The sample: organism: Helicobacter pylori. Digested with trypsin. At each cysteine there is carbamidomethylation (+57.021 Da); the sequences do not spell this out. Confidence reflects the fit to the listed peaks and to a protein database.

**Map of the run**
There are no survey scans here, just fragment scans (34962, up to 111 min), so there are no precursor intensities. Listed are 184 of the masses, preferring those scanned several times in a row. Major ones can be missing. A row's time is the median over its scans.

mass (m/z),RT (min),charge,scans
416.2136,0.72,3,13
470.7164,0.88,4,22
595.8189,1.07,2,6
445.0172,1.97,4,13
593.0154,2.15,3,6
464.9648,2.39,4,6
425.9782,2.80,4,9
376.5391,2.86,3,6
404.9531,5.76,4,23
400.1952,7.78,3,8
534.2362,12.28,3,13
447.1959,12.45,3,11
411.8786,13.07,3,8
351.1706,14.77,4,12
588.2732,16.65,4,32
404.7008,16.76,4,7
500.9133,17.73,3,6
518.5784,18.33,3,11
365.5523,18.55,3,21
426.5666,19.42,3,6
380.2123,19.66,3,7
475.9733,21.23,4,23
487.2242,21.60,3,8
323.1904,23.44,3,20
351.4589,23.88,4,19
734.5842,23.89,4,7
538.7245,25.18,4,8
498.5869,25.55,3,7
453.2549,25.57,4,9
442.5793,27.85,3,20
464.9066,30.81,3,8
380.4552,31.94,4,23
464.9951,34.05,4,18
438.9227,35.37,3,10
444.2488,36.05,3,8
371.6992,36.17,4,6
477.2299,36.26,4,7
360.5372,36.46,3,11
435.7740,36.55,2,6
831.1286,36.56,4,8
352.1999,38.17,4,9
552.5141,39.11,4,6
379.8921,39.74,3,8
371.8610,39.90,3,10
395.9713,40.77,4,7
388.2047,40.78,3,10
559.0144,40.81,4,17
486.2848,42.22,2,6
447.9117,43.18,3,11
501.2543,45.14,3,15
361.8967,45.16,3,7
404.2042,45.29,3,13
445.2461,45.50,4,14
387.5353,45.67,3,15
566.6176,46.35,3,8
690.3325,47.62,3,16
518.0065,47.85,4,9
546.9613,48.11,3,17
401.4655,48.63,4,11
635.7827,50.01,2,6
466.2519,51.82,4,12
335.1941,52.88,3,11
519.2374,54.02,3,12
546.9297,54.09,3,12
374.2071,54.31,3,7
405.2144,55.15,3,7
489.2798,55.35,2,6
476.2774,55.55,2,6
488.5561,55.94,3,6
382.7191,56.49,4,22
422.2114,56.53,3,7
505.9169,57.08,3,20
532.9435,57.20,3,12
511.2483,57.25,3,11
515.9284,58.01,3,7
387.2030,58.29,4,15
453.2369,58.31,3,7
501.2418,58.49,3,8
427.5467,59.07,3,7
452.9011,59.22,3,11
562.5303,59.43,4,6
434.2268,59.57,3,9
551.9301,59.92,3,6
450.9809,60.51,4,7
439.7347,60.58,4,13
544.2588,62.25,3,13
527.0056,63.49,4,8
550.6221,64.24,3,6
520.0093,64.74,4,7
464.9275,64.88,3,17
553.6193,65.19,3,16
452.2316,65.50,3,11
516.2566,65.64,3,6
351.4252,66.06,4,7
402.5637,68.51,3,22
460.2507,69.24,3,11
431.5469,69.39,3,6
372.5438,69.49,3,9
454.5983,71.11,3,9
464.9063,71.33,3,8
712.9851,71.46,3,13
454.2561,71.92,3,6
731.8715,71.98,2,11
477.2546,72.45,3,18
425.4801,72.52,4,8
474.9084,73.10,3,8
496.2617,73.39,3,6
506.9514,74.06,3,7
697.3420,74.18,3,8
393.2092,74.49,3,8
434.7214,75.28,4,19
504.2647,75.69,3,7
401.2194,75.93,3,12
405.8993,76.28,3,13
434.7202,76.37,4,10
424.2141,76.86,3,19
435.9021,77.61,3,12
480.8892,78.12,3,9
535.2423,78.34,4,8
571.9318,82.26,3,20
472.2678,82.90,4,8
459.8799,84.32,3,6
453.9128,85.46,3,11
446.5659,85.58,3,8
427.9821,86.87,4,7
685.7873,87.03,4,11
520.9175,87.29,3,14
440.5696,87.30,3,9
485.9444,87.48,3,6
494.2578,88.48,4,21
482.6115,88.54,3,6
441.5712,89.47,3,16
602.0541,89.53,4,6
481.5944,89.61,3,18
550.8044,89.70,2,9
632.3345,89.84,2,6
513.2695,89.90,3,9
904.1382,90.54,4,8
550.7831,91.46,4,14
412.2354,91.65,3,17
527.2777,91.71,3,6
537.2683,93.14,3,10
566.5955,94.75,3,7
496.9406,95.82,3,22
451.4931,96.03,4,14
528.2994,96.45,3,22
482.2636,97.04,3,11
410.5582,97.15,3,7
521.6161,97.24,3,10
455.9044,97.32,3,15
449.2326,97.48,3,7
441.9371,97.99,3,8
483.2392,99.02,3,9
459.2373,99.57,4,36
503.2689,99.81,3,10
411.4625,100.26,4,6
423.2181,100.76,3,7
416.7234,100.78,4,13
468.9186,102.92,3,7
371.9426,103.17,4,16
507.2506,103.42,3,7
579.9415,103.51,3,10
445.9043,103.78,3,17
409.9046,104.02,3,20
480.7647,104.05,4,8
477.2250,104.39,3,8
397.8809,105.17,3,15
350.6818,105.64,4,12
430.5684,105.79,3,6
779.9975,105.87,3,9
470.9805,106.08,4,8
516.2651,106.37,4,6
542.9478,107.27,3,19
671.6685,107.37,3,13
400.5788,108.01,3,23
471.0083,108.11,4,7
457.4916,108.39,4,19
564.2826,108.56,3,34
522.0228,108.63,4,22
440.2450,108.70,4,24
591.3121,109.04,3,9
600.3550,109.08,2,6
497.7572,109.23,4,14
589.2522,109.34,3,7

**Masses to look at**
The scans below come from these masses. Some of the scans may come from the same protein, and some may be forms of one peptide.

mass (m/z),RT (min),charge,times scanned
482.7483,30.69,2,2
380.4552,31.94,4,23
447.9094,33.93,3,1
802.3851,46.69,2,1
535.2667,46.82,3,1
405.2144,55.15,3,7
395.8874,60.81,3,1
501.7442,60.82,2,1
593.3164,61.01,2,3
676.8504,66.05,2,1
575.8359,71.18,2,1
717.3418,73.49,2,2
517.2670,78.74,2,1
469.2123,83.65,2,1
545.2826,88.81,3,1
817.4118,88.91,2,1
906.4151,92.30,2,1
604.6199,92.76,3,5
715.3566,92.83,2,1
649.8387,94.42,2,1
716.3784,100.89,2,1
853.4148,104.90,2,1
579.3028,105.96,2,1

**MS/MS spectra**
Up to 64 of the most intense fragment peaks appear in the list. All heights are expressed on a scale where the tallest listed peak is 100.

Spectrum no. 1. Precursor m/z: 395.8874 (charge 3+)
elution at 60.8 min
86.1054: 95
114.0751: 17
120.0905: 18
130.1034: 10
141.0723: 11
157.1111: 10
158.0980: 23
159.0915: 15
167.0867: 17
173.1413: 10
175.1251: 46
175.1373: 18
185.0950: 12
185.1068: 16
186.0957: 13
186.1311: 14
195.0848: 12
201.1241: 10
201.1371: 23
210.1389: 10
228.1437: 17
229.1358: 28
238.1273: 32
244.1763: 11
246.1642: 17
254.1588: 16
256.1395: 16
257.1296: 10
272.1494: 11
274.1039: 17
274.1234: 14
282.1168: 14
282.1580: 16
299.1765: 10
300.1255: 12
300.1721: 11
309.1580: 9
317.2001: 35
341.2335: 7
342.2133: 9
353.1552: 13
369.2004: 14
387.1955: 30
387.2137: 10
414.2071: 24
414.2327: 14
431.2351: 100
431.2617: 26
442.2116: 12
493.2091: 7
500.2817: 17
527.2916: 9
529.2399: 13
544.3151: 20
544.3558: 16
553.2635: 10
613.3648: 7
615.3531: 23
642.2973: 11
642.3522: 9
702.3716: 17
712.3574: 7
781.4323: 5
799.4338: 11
Best candidate: LSADPSAINAAR
Match probability: 90%
Explained peaks:
| m/z | ion |
|---|---|
| 431.2351 | y4 |
| 544.3151 | y5 |
| 615.3531 | y6 |
| 702.3716 | y7 |
| 799.4338 | y8 |
| 201.1241 | b2 |
| 642.2973 | b7 |
| 228.1437 | y2-H2O |
| 300.1721 | y3-NH3 |
| 414.2071 | y4-NH3 |
| 527.2916 | y5-NH3 |
| 781.4323 | y8-H2O |
| 553.2635 | b6-H2O |

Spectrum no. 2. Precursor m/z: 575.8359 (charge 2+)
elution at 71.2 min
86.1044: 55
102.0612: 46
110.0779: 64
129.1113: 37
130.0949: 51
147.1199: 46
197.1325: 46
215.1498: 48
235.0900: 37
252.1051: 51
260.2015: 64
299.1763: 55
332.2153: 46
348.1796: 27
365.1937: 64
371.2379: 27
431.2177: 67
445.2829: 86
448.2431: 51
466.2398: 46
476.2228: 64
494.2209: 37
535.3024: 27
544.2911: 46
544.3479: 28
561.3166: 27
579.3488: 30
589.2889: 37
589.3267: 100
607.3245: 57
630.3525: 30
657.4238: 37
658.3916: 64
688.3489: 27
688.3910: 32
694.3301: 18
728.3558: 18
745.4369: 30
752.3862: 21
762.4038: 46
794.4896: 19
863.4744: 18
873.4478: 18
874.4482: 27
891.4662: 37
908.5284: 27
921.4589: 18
Best candidate: ELNHLVGQIK
Match probability: 99%
Explained peaks:
| m/z | ion |
|---|---|
| 260.2015 | y2 |
| 445.2829 | y4 |
| 544.3479 | y5 |
| 657.4238 | y6 |
| 794.4896 | y7 |
| 908.5284 | y8 |
| 607.3245 | b5 |
| 891.4662 | b8 |
| 476.2228 | b4-H2O |
| 688.3910 | b6-H2O |
| 873.4478 | b8-H2O |
| 874.4482 | b8-NH3 |
| 863.4744 | a8 |
| 365.1937 | internal LNH |

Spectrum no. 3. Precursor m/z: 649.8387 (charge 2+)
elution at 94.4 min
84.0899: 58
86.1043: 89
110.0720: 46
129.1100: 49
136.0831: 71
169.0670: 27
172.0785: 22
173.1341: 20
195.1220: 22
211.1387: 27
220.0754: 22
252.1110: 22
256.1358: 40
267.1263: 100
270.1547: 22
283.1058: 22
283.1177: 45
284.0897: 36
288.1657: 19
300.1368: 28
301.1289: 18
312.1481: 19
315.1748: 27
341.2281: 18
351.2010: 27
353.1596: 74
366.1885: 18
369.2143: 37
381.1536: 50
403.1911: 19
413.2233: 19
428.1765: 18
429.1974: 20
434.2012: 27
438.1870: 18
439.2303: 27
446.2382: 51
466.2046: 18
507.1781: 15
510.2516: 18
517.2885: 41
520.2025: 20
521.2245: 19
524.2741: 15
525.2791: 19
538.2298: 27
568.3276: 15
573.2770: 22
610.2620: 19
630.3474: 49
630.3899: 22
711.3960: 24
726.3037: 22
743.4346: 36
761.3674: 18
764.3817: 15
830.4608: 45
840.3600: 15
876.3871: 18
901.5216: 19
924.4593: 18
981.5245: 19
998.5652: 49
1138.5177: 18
Best candidate: QGDPASLIANNAK
Match probability: 99%
Explained peaks:
| m/z | ion |
|---|---|
| 446.2382 | y4 |
| 630.3474 | y6 |
| 743.4346 | y7 |
| 830.4608 | y8 |
| 901.5216 | y9 |
| 998.5652 | y10 |
| 981.5245 | y10-NH3 |
| 283.1058 | b3-H2O |
| 284.0897 | b3-NH3 |
| 538.2298 | b6-H2O |
| 764.3817 | b8-H2O |

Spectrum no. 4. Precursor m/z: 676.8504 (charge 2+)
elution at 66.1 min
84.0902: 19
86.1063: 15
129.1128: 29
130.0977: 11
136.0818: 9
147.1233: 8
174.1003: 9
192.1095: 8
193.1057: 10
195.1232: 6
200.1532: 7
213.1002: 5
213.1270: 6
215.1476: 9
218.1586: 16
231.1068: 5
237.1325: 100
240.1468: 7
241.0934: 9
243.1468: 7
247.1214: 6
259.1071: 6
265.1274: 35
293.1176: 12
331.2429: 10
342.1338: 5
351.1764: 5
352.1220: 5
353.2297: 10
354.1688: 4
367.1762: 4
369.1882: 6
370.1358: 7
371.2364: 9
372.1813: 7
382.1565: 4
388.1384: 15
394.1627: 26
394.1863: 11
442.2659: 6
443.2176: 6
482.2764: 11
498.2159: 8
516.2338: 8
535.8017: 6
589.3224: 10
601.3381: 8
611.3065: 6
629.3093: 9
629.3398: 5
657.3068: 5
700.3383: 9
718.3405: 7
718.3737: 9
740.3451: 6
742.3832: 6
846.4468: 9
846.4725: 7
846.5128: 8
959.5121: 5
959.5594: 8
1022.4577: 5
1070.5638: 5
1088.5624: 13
Best candidate: TYEIKEEELAK
Match probability: 99%
Explained peaks:
| m/z | ion |
|---|---|
| 589.3224 | y5 |
| 718.3737 | y6 |
| 846.4468 | y7 |
| 959.5594 | y8 |
| 1088.5624 | y9 |
| 394.1627 | b3 |
| 1022.4577 | b8 |
| 442.2659 | y4-H2O |
| 700.3383 | y6-H2O |
| 351.1764 | y6-NH3++ |
| 1070.5638 | y9-H2O |

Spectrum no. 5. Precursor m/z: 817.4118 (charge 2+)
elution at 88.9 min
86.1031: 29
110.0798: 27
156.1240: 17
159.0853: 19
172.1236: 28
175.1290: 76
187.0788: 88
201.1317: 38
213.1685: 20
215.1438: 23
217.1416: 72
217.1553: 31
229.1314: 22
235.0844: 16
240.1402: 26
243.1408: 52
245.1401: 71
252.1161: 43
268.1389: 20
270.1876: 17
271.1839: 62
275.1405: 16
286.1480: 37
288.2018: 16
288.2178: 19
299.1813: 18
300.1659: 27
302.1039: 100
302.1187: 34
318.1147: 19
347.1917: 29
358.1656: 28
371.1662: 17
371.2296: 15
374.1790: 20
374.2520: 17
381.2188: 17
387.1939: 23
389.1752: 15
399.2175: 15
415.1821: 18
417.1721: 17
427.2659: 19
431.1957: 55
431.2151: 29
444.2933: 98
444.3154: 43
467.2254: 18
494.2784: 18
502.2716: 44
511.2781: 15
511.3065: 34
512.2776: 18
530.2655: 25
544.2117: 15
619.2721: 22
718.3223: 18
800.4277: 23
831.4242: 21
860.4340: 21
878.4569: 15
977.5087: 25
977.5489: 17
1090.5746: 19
Best candidate: DADIEIVETHHNLK
Match probability: 90%
Explained peaks:
| m/z | ion |
|---|---|
| 511.3065 | y4 |
| 878.4569 | y7 |
| 977.5087 | y8 |
| 302.1039 | b3 |
| 415.1821 | b4 |
| 494.2784 | y4-NH3 |
| 860.4340 | y7-H2O |
| 431.2151 | y7-NH3++ |
| 387.1939 | a4 |

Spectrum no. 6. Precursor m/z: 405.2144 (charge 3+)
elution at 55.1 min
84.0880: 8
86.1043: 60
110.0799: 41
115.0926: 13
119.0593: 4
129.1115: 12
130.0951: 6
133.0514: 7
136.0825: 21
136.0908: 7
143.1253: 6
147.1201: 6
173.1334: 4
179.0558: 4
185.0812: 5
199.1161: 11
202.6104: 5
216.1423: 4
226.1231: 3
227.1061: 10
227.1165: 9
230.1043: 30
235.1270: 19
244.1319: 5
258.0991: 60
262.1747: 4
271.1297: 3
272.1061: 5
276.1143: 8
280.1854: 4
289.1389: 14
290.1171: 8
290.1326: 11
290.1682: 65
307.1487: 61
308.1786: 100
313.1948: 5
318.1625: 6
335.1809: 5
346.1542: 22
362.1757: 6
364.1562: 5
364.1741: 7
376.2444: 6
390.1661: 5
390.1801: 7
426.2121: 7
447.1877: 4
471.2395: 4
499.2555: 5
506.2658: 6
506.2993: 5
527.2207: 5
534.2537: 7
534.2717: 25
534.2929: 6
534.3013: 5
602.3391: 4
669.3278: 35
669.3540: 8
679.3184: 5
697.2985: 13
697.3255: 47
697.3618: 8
Best candidate: GIHPEYIPCK
Match probability: 85%
Explained peaks:
| m/z | ion |
|---|---|
| 307.1487 | y2 |
| 534.2717 | b5 |
| 697.3255 | b6 |
| 534.2537 | b9++ |
| 290.1171 | y2-NH3 |
| 679.3184 | b6-H2O |

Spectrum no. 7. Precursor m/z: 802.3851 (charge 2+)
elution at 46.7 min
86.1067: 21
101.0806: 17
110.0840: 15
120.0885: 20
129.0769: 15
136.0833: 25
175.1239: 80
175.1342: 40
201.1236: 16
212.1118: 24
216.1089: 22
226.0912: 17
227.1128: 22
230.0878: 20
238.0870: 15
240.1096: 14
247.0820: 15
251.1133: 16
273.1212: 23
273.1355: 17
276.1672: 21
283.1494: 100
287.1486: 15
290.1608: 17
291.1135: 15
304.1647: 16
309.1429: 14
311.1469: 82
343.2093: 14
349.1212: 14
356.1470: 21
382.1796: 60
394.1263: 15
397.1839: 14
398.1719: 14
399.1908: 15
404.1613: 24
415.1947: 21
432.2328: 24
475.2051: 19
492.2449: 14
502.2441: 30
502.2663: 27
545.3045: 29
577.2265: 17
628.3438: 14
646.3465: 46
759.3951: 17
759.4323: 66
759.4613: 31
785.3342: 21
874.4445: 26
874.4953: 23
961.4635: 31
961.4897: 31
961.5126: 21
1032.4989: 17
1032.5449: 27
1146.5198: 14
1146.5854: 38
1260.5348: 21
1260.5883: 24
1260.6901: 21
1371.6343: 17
Best candidate: NTQNNASDLTIQER
Match probability: 99%
Explained peaks:
| m/z | ion |
|---|---|
| 304.1647 | y2 |
| 545.3045 | y4 |
| 646.3465 | y5 |
| 759.4323 | y6 |
| 961.4897 | y8 |
| 1032.5449 | y9 |
| 1146.5854 | y10 |
| 415.1947 | y3-NH3 |
| 628.3438 | y5-H2O |
| 1371.6343 | y12-NH3 |

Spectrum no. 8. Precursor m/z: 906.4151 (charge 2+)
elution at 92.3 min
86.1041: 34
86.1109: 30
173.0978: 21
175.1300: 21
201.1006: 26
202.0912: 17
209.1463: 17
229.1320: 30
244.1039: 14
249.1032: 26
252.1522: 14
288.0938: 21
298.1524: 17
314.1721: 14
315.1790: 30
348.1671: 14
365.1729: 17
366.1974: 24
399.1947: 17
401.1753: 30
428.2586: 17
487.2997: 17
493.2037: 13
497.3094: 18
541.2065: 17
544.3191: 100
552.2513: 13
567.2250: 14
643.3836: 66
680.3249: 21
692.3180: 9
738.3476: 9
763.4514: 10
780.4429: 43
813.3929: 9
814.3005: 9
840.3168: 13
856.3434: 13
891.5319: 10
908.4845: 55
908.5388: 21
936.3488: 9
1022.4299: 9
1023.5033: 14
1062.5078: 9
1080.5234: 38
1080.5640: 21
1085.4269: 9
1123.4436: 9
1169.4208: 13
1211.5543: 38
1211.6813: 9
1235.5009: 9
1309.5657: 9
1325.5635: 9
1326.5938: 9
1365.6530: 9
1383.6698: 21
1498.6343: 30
Best candidate: AEIDGDMGDQHVGLQAR
Match probability: 90%
Explained peaks:
| m/z | ion |
|---|---|
| 487.2997 | y4 |
| 544.3191 | y5 |
| 643.3836 | y6 |
| 780.4429 | y7 |
| 1080.5640 | y10 |
| 1383.6698 | y13 |
| 692.3180 | y13++ |
| 314.1721 | b3 |
| 1325.5635 | b13 |
| 229.1320 | y2-NH3 |
| 1365.6530 | y13-H2O |

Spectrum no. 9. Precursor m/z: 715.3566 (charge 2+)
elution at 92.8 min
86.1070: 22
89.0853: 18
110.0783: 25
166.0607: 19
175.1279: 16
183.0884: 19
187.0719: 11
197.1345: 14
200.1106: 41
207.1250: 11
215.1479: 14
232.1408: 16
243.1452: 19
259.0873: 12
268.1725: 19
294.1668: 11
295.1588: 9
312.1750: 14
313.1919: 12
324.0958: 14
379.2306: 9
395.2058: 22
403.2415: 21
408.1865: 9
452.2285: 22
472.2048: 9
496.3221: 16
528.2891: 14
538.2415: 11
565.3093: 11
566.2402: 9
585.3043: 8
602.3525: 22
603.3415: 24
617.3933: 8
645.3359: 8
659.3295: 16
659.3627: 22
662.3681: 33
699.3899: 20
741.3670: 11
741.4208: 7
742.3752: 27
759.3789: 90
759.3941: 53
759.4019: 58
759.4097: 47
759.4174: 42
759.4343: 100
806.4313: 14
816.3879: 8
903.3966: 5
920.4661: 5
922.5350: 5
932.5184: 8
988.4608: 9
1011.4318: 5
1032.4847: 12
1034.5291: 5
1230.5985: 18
Best candidate: AQLENDPPLGYGR
Match probability: 99%
Explained peaks:
| m/z | ion |
|---|---|
| 232.1408 | y2 |
| 395.2058 | y3 |
| 452.2285 | y4 |
| 565.3093 | y5 |
| 662.3681 | y6 |
| 759.4174 | y7 |
| 1230.5985 | y11 |
| 313.1919 | b3 |
| 645.3359 | y6-NH3 |
| 742.3752 | y7-NH3 |

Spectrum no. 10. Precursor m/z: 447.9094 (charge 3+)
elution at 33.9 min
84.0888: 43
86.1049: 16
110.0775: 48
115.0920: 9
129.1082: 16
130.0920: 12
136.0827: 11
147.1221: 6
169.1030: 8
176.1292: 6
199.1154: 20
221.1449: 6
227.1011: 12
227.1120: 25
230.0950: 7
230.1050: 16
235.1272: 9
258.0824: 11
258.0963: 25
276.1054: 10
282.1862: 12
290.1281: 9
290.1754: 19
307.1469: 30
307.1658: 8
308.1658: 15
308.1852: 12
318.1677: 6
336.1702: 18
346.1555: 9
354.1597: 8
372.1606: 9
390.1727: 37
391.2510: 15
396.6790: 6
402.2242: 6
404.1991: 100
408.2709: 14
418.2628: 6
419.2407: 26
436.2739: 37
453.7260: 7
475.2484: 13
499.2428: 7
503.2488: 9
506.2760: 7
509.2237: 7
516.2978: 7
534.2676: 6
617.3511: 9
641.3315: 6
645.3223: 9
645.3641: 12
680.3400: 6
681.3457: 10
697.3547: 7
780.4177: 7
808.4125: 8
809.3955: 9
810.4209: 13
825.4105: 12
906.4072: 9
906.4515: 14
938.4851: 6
Best candidate: KGIHPEYIPCK
Match probability: 99%
Explained peaks:
| m/z | ion |
|---|---|
| 307.1469 | y2 |
| 404.1991 | y3 |
| 680.3400 | y5 |
| 809.3955 | y6 |
| 906.4515 | y7 |
| 453.7260 | y7++ |
| 436.2739 | b4 |
| 396.6790 | y6-NH3++ |
| 282.1862 | b3-NH3 |
| 418.2628 | b4-H2O |
| 419.2407 | b4-NH3 |
| 516.2978 | b5-NH3 |
| 808.4125 | b7-NH3 |
| 372.1606 | internal PEY-H2O |
| 390.1727 | internal PEY |

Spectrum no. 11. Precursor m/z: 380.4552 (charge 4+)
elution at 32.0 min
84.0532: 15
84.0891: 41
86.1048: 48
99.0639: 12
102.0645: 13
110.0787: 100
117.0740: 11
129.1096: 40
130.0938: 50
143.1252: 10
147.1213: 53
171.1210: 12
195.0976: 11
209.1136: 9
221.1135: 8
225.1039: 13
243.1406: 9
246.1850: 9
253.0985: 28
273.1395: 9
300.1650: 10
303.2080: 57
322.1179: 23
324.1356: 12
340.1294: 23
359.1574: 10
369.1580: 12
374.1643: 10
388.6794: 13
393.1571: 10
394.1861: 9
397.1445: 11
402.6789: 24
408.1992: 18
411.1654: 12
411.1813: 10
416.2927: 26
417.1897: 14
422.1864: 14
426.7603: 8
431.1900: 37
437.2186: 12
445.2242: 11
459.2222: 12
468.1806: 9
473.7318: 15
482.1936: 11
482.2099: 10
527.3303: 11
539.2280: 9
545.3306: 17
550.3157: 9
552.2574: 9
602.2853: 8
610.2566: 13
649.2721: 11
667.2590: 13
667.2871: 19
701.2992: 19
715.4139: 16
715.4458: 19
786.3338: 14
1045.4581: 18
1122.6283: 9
Best candidate: GSDHAAQHGIELGVK
Match probability: 99%
Explained peaks:
| m/z | ion |
|---|---|
| 246.1850 | y2 |
| 303.2080 | y3 |
| 416.2927 | y4 |
| 545.3306 | y5 |
| 715.4458 | y7 |
| 426.7603 | y8++ |
| 1122.6283 | y11 |
| 397.1445 | b4 |
| 539.2280 | b6 |
| 667.2871 | b7 |
| 402.6789 | b8++ |
| 431.1900 | b9++ |
| 552.2574 | b11++ |
| 527.3303 | y5-H2O |
| 649.2721 | b7-H2O |
| 786.3338 | b8-H2O |
| 422.1864 | b9-H2O++ |
| 369.1580 | a4 |
| 322.1179 | internal SDH-H2O |
| 324.1356 | internal DHA |
| 340.1294 | internal SDH |
| 394.1861 | internal AQHG |
| 411.1654 | internal SDHA |
| 437.2186 | internal HGIE |

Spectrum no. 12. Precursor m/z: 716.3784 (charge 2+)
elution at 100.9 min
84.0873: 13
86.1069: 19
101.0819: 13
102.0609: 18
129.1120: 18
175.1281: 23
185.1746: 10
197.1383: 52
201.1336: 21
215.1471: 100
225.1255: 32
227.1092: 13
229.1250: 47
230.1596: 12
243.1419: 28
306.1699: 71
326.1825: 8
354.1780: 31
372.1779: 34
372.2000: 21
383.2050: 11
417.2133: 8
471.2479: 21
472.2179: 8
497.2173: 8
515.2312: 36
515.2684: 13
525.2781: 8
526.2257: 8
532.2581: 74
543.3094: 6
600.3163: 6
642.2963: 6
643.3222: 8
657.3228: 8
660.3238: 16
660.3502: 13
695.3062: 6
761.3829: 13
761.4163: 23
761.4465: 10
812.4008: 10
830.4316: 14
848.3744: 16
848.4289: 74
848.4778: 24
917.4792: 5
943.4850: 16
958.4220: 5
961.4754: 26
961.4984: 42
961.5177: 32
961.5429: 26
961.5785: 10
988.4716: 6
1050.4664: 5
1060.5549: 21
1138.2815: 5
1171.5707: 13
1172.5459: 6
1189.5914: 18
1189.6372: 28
Best candidate: EIEVLSTKPEMR
Match probability: 99%
Explained peaks:
| m/z | ion |
|---|---|
| 532.2581 | y4 |
| 660.3502 | y5 |
| 848.4289 | y7 |
| 961.5177 | y8 |
| 1189.6372 | y10 |
| 372.1779 | b3 |
| 471.2479 | b4 |
| 515.2312 | y4-NH3 |
| 643.3222 | y5-NH3 |
| 372.2000 | y6-H2O++ |
| 830.4316 | y7-H2O |
| 225.1255 | b2-H2O |

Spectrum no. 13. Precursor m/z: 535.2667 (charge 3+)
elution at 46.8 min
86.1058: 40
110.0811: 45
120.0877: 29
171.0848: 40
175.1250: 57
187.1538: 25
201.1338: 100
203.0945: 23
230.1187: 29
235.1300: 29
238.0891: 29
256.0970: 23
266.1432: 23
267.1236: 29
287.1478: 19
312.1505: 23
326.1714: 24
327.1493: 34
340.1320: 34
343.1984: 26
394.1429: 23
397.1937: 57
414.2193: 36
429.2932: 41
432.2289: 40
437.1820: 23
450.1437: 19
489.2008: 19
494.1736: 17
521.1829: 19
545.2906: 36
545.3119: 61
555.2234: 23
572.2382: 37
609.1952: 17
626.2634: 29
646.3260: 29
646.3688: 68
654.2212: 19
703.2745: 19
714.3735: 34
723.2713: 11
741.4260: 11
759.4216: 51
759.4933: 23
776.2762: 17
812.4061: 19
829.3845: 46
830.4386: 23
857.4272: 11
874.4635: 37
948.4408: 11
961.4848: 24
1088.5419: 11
Same neutral mass as scan 7, in a different charge state and at about the same time. Recurring here: that scan's y4, y6 and y8.
Best candidate: NTQNNASDLTIQER
Match probability: 90%
Explained peaks:
| m/z | ion |
|---|---|
| 545.3119 | y4 |
| 759.4216 | y6 |
| 874.4635 | y7 |
| 961.4848 | y8 |
| 572.2382 | b5 |
| 741.4260 | y6-H2O |
| 857.4272 | y7-NH3 |
| 555.2234 | b5-NH3 |
| 626.2634 | b6-NH3 |

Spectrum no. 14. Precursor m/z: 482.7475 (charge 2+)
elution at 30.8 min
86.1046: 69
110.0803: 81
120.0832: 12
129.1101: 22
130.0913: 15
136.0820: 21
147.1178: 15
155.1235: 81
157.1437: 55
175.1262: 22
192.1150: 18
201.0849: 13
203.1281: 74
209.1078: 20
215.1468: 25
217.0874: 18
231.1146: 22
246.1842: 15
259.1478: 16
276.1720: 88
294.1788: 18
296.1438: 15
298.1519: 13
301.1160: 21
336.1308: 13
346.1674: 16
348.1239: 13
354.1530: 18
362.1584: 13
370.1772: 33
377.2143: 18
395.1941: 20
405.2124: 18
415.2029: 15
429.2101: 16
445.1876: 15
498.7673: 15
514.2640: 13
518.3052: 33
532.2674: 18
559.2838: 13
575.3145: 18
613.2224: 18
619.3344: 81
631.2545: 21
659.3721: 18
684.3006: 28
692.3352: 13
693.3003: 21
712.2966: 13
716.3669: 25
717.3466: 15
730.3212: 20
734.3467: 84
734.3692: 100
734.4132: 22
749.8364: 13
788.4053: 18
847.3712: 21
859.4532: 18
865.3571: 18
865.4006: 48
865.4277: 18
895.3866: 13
Best candidate: VMDTLETR
Match probability: 98%
Explained peaks:
| m/z | ion |
|---|---|
| 276.1720 | y2 |
| 405.2124 | y3 |
| 619.3344 | y5 |
| 734.3692 | y6 |
| 865.4006 | y7 |
| 231.1146 | b2 |
| 716.3669 | y6-H2O |
| 717.3466 | y6-NH3 |
| 348.1239 | internal MDT |

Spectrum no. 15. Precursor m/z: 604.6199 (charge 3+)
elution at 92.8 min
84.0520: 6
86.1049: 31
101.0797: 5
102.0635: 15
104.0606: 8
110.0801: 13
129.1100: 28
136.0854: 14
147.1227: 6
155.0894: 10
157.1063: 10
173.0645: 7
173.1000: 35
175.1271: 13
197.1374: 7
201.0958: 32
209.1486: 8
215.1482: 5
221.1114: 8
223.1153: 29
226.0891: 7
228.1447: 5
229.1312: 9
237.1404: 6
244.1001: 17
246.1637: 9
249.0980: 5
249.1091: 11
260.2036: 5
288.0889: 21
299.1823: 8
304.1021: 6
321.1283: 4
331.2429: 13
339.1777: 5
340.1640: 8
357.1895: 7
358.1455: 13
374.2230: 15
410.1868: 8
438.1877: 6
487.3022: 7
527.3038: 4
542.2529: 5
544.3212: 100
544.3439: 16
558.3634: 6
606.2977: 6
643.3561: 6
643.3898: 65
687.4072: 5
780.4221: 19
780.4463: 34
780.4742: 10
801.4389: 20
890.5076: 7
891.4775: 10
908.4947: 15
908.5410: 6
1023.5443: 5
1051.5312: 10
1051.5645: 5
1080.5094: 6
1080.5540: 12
The same neutral mass as scan 8, at another charge and at about the same time. The peaks in common include that scan's y4, y5, y6, y7 and y10.
Best candidate: AEIDGDMGDQHVGLQAR
Match probability: 99%
Explained peaks:
| m/z | ion |
|---|---|
| 487.3022 | y4 |
| 544.3212 | y5 |
| 643.3898 | y6 |
| 780.4463 | y7 |
| 908.4947 | y8 |
| 1023.5443 | y9 |
| 1080.5540 | y10 |
| 606.2977 | y11++ |
| 228.1447 | y2-H2O |
| 229.1312 | y2-NH3 |
| 357.1895 | y3-NH3 |
| 527.3038 | y5-NH3 |
| 891.4775 | y8-NH3 |

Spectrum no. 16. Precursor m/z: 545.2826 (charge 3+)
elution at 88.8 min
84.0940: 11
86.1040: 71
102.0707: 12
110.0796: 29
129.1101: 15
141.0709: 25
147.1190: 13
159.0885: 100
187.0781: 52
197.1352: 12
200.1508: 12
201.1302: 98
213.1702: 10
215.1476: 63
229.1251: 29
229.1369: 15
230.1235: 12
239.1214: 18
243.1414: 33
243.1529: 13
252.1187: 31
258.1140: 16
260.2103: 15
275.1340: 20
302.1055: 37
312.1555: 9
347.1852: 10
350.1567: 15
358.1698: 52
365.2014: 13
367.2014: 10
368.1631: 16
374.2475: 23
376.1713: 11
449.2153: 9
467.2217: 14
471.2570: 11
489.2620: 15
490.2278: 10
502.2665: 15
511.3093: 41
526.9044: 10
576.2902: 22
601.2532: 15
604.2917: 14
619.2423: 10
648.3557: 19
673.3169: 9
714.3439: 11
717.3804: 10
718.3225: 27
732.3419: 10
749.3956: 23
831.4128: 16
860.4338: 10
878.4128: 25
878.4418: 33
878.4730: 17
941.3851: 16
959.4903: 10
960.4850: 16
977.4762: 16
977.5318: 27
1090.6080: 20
Best candidate: DADIEIVETHHNLK
Match probability: 90%
Explained peaks:
| m/z | ion |
|---|---|
| 648.3557 | y5 |
| 749.3956 | y6 |
| 878.4418 | y7 |
| 977.5318 | y8 |
| 489.2620 | y8++ |
| 1090.6080 | y9 |
| 860.4338 | y7-H2O |
| 959.4903 | y8-H2O |
| 960.4850 | y8-NH3 |

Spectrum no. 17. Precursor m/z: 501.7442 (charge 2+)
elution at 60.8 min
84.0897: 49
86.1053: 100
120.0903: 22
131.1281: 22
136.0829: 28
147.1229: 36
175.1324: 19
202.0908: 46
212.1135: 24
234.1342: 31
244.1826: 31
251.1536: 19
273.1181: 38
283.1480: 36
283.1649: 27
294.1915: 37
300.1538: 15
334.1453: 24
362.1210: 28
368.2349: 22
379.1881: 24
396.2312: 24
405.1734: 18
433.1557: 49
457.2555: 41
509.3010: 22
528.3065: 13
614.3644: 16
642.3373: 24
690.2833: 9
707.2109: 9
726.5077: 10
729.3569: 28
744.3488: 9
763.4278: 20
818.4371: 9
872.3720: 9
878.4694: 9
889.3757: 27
Best candidate: ICSNAYFK
Match probability: 90%
Explained peaks:
| m/z | ion |
|---|---|
| 642.3373 | y5 |
| 729.3569 | y6 |
| 889.3757 | y7 |
| 872.3720 | y7-NH3 |

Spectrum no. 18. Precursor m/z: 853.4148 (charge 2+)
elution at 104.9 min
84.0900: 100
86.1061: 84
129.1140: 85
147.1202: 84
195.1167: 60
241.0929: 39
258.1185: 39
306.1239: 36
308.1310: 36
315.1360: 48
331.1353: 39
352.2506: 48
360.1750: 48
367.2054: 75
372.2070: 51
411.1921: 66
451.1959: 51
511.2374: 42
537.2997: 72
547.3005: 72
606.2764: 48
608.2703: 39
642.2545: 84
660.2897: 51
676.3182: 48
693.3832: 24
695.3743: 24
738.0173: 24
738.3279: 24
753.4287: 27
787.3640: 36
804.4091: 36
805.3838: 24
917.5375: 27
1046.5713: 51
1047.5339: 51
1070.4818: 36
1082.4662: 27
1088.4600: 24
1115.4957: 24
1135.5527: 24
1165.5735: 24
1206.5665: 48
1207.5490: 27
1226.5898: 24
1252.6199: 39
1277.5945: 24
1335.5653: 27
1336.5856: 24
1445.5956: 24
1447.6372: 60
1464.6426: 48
Best candidate: STQHGMSNGLGVGIGYK
Match probability: 45%
Not ruled out: STQHGMSNGLGVGLGYK (45%)
Explained peaks, assuming the first:
| m/z | ion |
|---|---|
| 537.2997 | y5 |
| 693.3832 | y7 |
| 1252.6199 | y13 |
| 642.2545 | b6 |
| 1070.4818 | b11 |
| 1046.5713 | y11-H2O |
| 1047.5339 | y11-NH3 |

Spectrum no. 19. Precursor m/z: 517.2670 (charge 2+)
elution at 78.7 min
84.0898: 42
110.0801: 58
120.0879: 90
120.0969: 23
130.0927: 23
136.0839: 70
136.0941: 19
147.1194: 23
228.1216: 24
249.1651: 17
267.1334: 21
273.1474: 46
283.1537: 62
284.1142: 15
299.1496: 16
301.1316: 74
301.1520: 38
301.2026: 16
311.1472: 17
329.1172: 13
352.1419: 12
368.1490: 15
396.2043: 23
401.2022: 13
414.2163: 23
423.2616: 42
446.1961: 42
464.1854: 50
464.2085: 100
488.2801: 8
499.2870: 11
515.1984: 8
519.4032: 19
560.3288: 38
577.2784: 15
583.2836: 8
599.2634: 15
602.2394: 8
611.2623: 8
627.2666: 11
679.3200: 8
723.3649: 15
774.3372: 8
Best candidate: FYYHYIK
Match probability: 85%
Explained peaks:
| m/z | ion |
|---|---|
| 423.2616 | y3 |
| 560.3288 | y4 |
| 611.2623 | b4 |
| 774.3372 | b5 |

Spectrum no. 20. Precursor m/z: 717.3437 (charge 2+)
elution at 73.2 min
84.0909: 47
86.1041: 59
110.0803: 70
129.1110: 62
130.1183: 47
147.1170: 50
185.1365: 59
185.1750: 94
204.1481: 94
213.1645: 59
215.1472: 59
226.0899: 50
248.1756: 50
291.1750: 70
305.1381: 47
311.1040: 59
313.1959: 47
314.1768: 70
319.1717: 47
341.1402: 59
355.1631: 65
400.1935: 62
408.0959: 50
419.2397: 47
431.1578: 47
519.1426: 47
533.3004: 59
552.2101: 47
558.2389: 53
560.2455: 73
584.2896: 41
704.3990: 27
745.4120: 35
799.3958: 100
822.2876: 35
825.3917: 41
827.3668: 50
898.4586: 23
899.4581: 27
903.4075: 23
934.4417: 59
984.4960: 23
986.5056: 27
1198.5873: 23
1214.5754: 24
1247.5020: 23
Best candidate: no peptide assigned

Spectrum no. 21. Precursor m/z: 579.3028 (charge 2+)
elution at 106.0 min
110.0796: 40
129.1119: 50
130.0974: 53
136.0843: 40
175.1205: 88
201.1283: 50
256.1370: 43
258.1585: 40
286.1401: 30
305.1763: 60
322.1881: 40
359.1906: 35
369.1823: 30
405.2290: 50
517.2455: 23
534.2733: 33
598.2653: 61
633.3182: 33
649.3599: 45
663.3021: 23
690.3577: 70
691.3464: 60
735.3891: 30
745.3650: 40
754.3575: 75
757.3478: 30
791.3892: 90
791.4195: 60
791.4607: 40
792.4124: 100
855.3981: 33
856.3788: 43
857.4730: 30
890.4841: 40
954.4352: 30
Best candidate: no peptide assigned

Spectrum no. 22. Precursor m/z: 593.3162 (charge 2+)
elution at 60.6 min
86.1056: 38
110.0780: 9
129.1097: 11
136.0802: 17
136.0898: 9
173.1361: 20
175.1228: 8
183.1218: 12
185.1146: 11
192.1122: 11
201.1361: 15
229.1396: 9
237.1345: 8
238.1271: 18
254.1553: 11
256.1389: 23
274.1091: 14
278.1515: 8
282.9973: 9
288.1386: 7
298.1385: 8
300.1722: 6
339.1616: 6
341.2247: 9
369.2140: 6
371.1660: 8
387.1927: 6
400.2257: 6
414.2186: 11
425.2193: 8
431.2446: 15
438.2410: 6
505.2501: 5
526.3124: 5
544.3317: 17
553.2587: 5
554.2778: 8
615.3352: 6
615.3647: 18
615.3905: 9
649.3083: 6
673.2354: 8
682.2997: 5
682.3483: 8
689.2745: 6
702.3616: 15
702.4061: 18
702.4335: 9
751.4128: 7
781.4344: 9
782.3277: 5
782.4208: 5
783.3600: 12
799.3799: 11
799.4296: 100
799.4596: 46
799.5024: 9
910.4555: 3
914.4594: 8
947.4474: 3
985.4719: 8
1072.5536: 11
Same neutral mass as scan 1, at another charge and at about the same time. Recurring here: scan 1's y4, y6 and y8.
Best candidate: LSADPSAINAAR
Match probability: 90%
Explained peaks:
| m/z | ion |
|---|---|
| 175.1228 | y1 |
| 431.2446 | y4 |
| 544.3317 | y5 |
| 615.3647 | y6 |
| 702.4061 | y7 |
| 799.4296 | y8 |
| 400.2257 | y8++ |
| 914.4594 | y9 |
| 1072.5536 | y11 |
| 387.1927 | b4 |
| 300.1722 | y3-NH3 |
| 414.2186 | y4-NH3 |
| 781.4344 | y8-H2O |
| 782.4208 | y8-NH3 |
| 254.1553 | b3-H2O |
| 553.2587 | b6-H2O |
| 274.1091 | internal SAD |

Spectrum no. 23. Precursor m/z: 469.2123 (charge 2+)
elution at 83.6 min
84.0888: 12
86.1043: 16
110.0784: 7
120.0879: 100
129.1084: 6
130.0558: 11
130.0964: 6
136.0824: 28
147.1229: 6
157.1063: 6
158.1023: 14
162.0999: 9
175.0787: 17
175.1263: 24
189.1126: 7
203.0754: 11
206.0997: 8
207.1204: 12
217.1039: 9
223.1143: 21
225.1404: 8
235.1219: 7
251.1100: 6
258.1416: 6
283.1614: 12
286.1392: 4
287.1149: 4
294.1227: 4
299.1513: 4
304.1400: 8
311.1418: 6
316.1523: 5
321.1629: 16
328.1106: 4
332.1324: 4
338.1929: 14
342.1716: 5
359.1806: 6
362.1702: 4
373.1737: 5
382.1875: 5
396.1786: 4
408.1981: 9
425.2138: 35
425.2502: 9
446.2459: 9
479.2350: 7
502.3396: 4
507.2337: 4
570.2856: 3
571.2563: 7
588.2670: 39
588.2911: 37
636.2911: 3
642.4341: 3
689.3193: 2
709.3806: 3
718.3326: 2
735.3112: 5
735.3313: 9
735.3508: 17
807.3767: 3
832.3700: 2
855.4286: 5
Best candidate: DSFYSYR
Match probability: 90%
Explained peaks:
| m/z | ion |
|---|---|
| 425.2138 | y3 |
| 588.2670 | y4 |
| 735.3508 | y5 |
| 571.2563 | y4-NH3 |
| 718.3326 | y5-NH3 |

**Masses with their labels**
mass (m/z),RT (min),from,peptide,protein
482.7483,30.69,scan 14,VMDTLETR,Exonuclease (A0ABD7CBT4)
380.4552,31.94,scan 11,GSDHAAQHGIELGVK,babB
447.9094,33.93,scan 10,KGIHPEYIPCK,rpmE
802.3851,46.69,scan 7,NTQNNASDLTIQER,Pilus assembly protein PilN (A0A0L0PYX6)
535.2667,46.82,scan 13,NTQNNASDLTIQER,Pilus assembly protein PilN (A0A0L0PYX6)
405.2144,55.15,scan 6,GIHPEYIPCK,rpmE
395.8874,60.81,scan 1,LSADPSAINAAR,babB
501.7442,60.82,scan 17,ICSNAYFK,Carbon starvation protein A (A0AAE7ARA8)
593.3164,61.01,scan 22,LSADPSAINAAR,babB
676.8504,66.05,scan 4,TYEIKEEELAK,ppiA
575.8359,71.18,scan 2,ELNHLVGQIK,Dentin sialophosphopreproprotein (A0A7K1NZ44)
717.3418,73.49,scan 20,unlabelled,-
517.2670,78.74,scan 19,FYYHYIK,Exonuclease (A0ABD7CBT4)
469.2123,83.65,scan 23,DSFYSYR,Dentin sialophosphopreproprotein (A0A7K1NZ44)
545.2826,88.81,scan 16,DADIEIVETHHNLK,dapB
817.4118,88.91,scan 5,DADIEIVETHHNLK,dapB
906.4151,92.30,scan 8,AEIDGDMGDQHVGLQAR,recA
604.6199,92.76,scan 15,AEIDGDMGDQHVGLQAR,recA
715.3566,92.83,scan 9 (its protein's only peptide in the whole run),AQLENDPPLGYGR,cagb (rests on one peptide)
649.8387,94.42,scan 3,QGDPASLIANNAK,UDP-glucose 4-epimerase (A0ABD4B601)
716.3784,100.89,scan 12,EIEVLSTKPEMR,rpmE
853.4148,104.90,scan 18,STQHGMSNGLGVGIGYK (I or L uncertain),Outer membrane protein (A0A496J7Q8)
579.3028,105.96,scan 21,unlabelled,-

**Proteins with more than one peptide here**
- Scans 1, 11 and 22: 2 peptides of Adhesin-binding fucosylated histo-blood group antigen (babB, Q7WV77). These scans cover residues 72-83 and 695-709 of its 734 residues.
- Scans 2 and 23: 2 peptides of Dentin sialophosphopreproprotein (F7218_01960, A0A7K1NZ44). These scans cover residues 113-119 and 321-330 of its 607 residues.
- Scans 6, 10 and 12: 3 peptides of Large ribosomal subunit protein bL31 (rpmE, P66185). These scans cover residues 3-13 and 22-33 of its 67 residues.
- Scans 14 and 19: 2 peptides of Exonuclease (HGK51_01825, A0ABD7CBT4). These scans cover residues 406-413 and 545-551 of its 778 residues.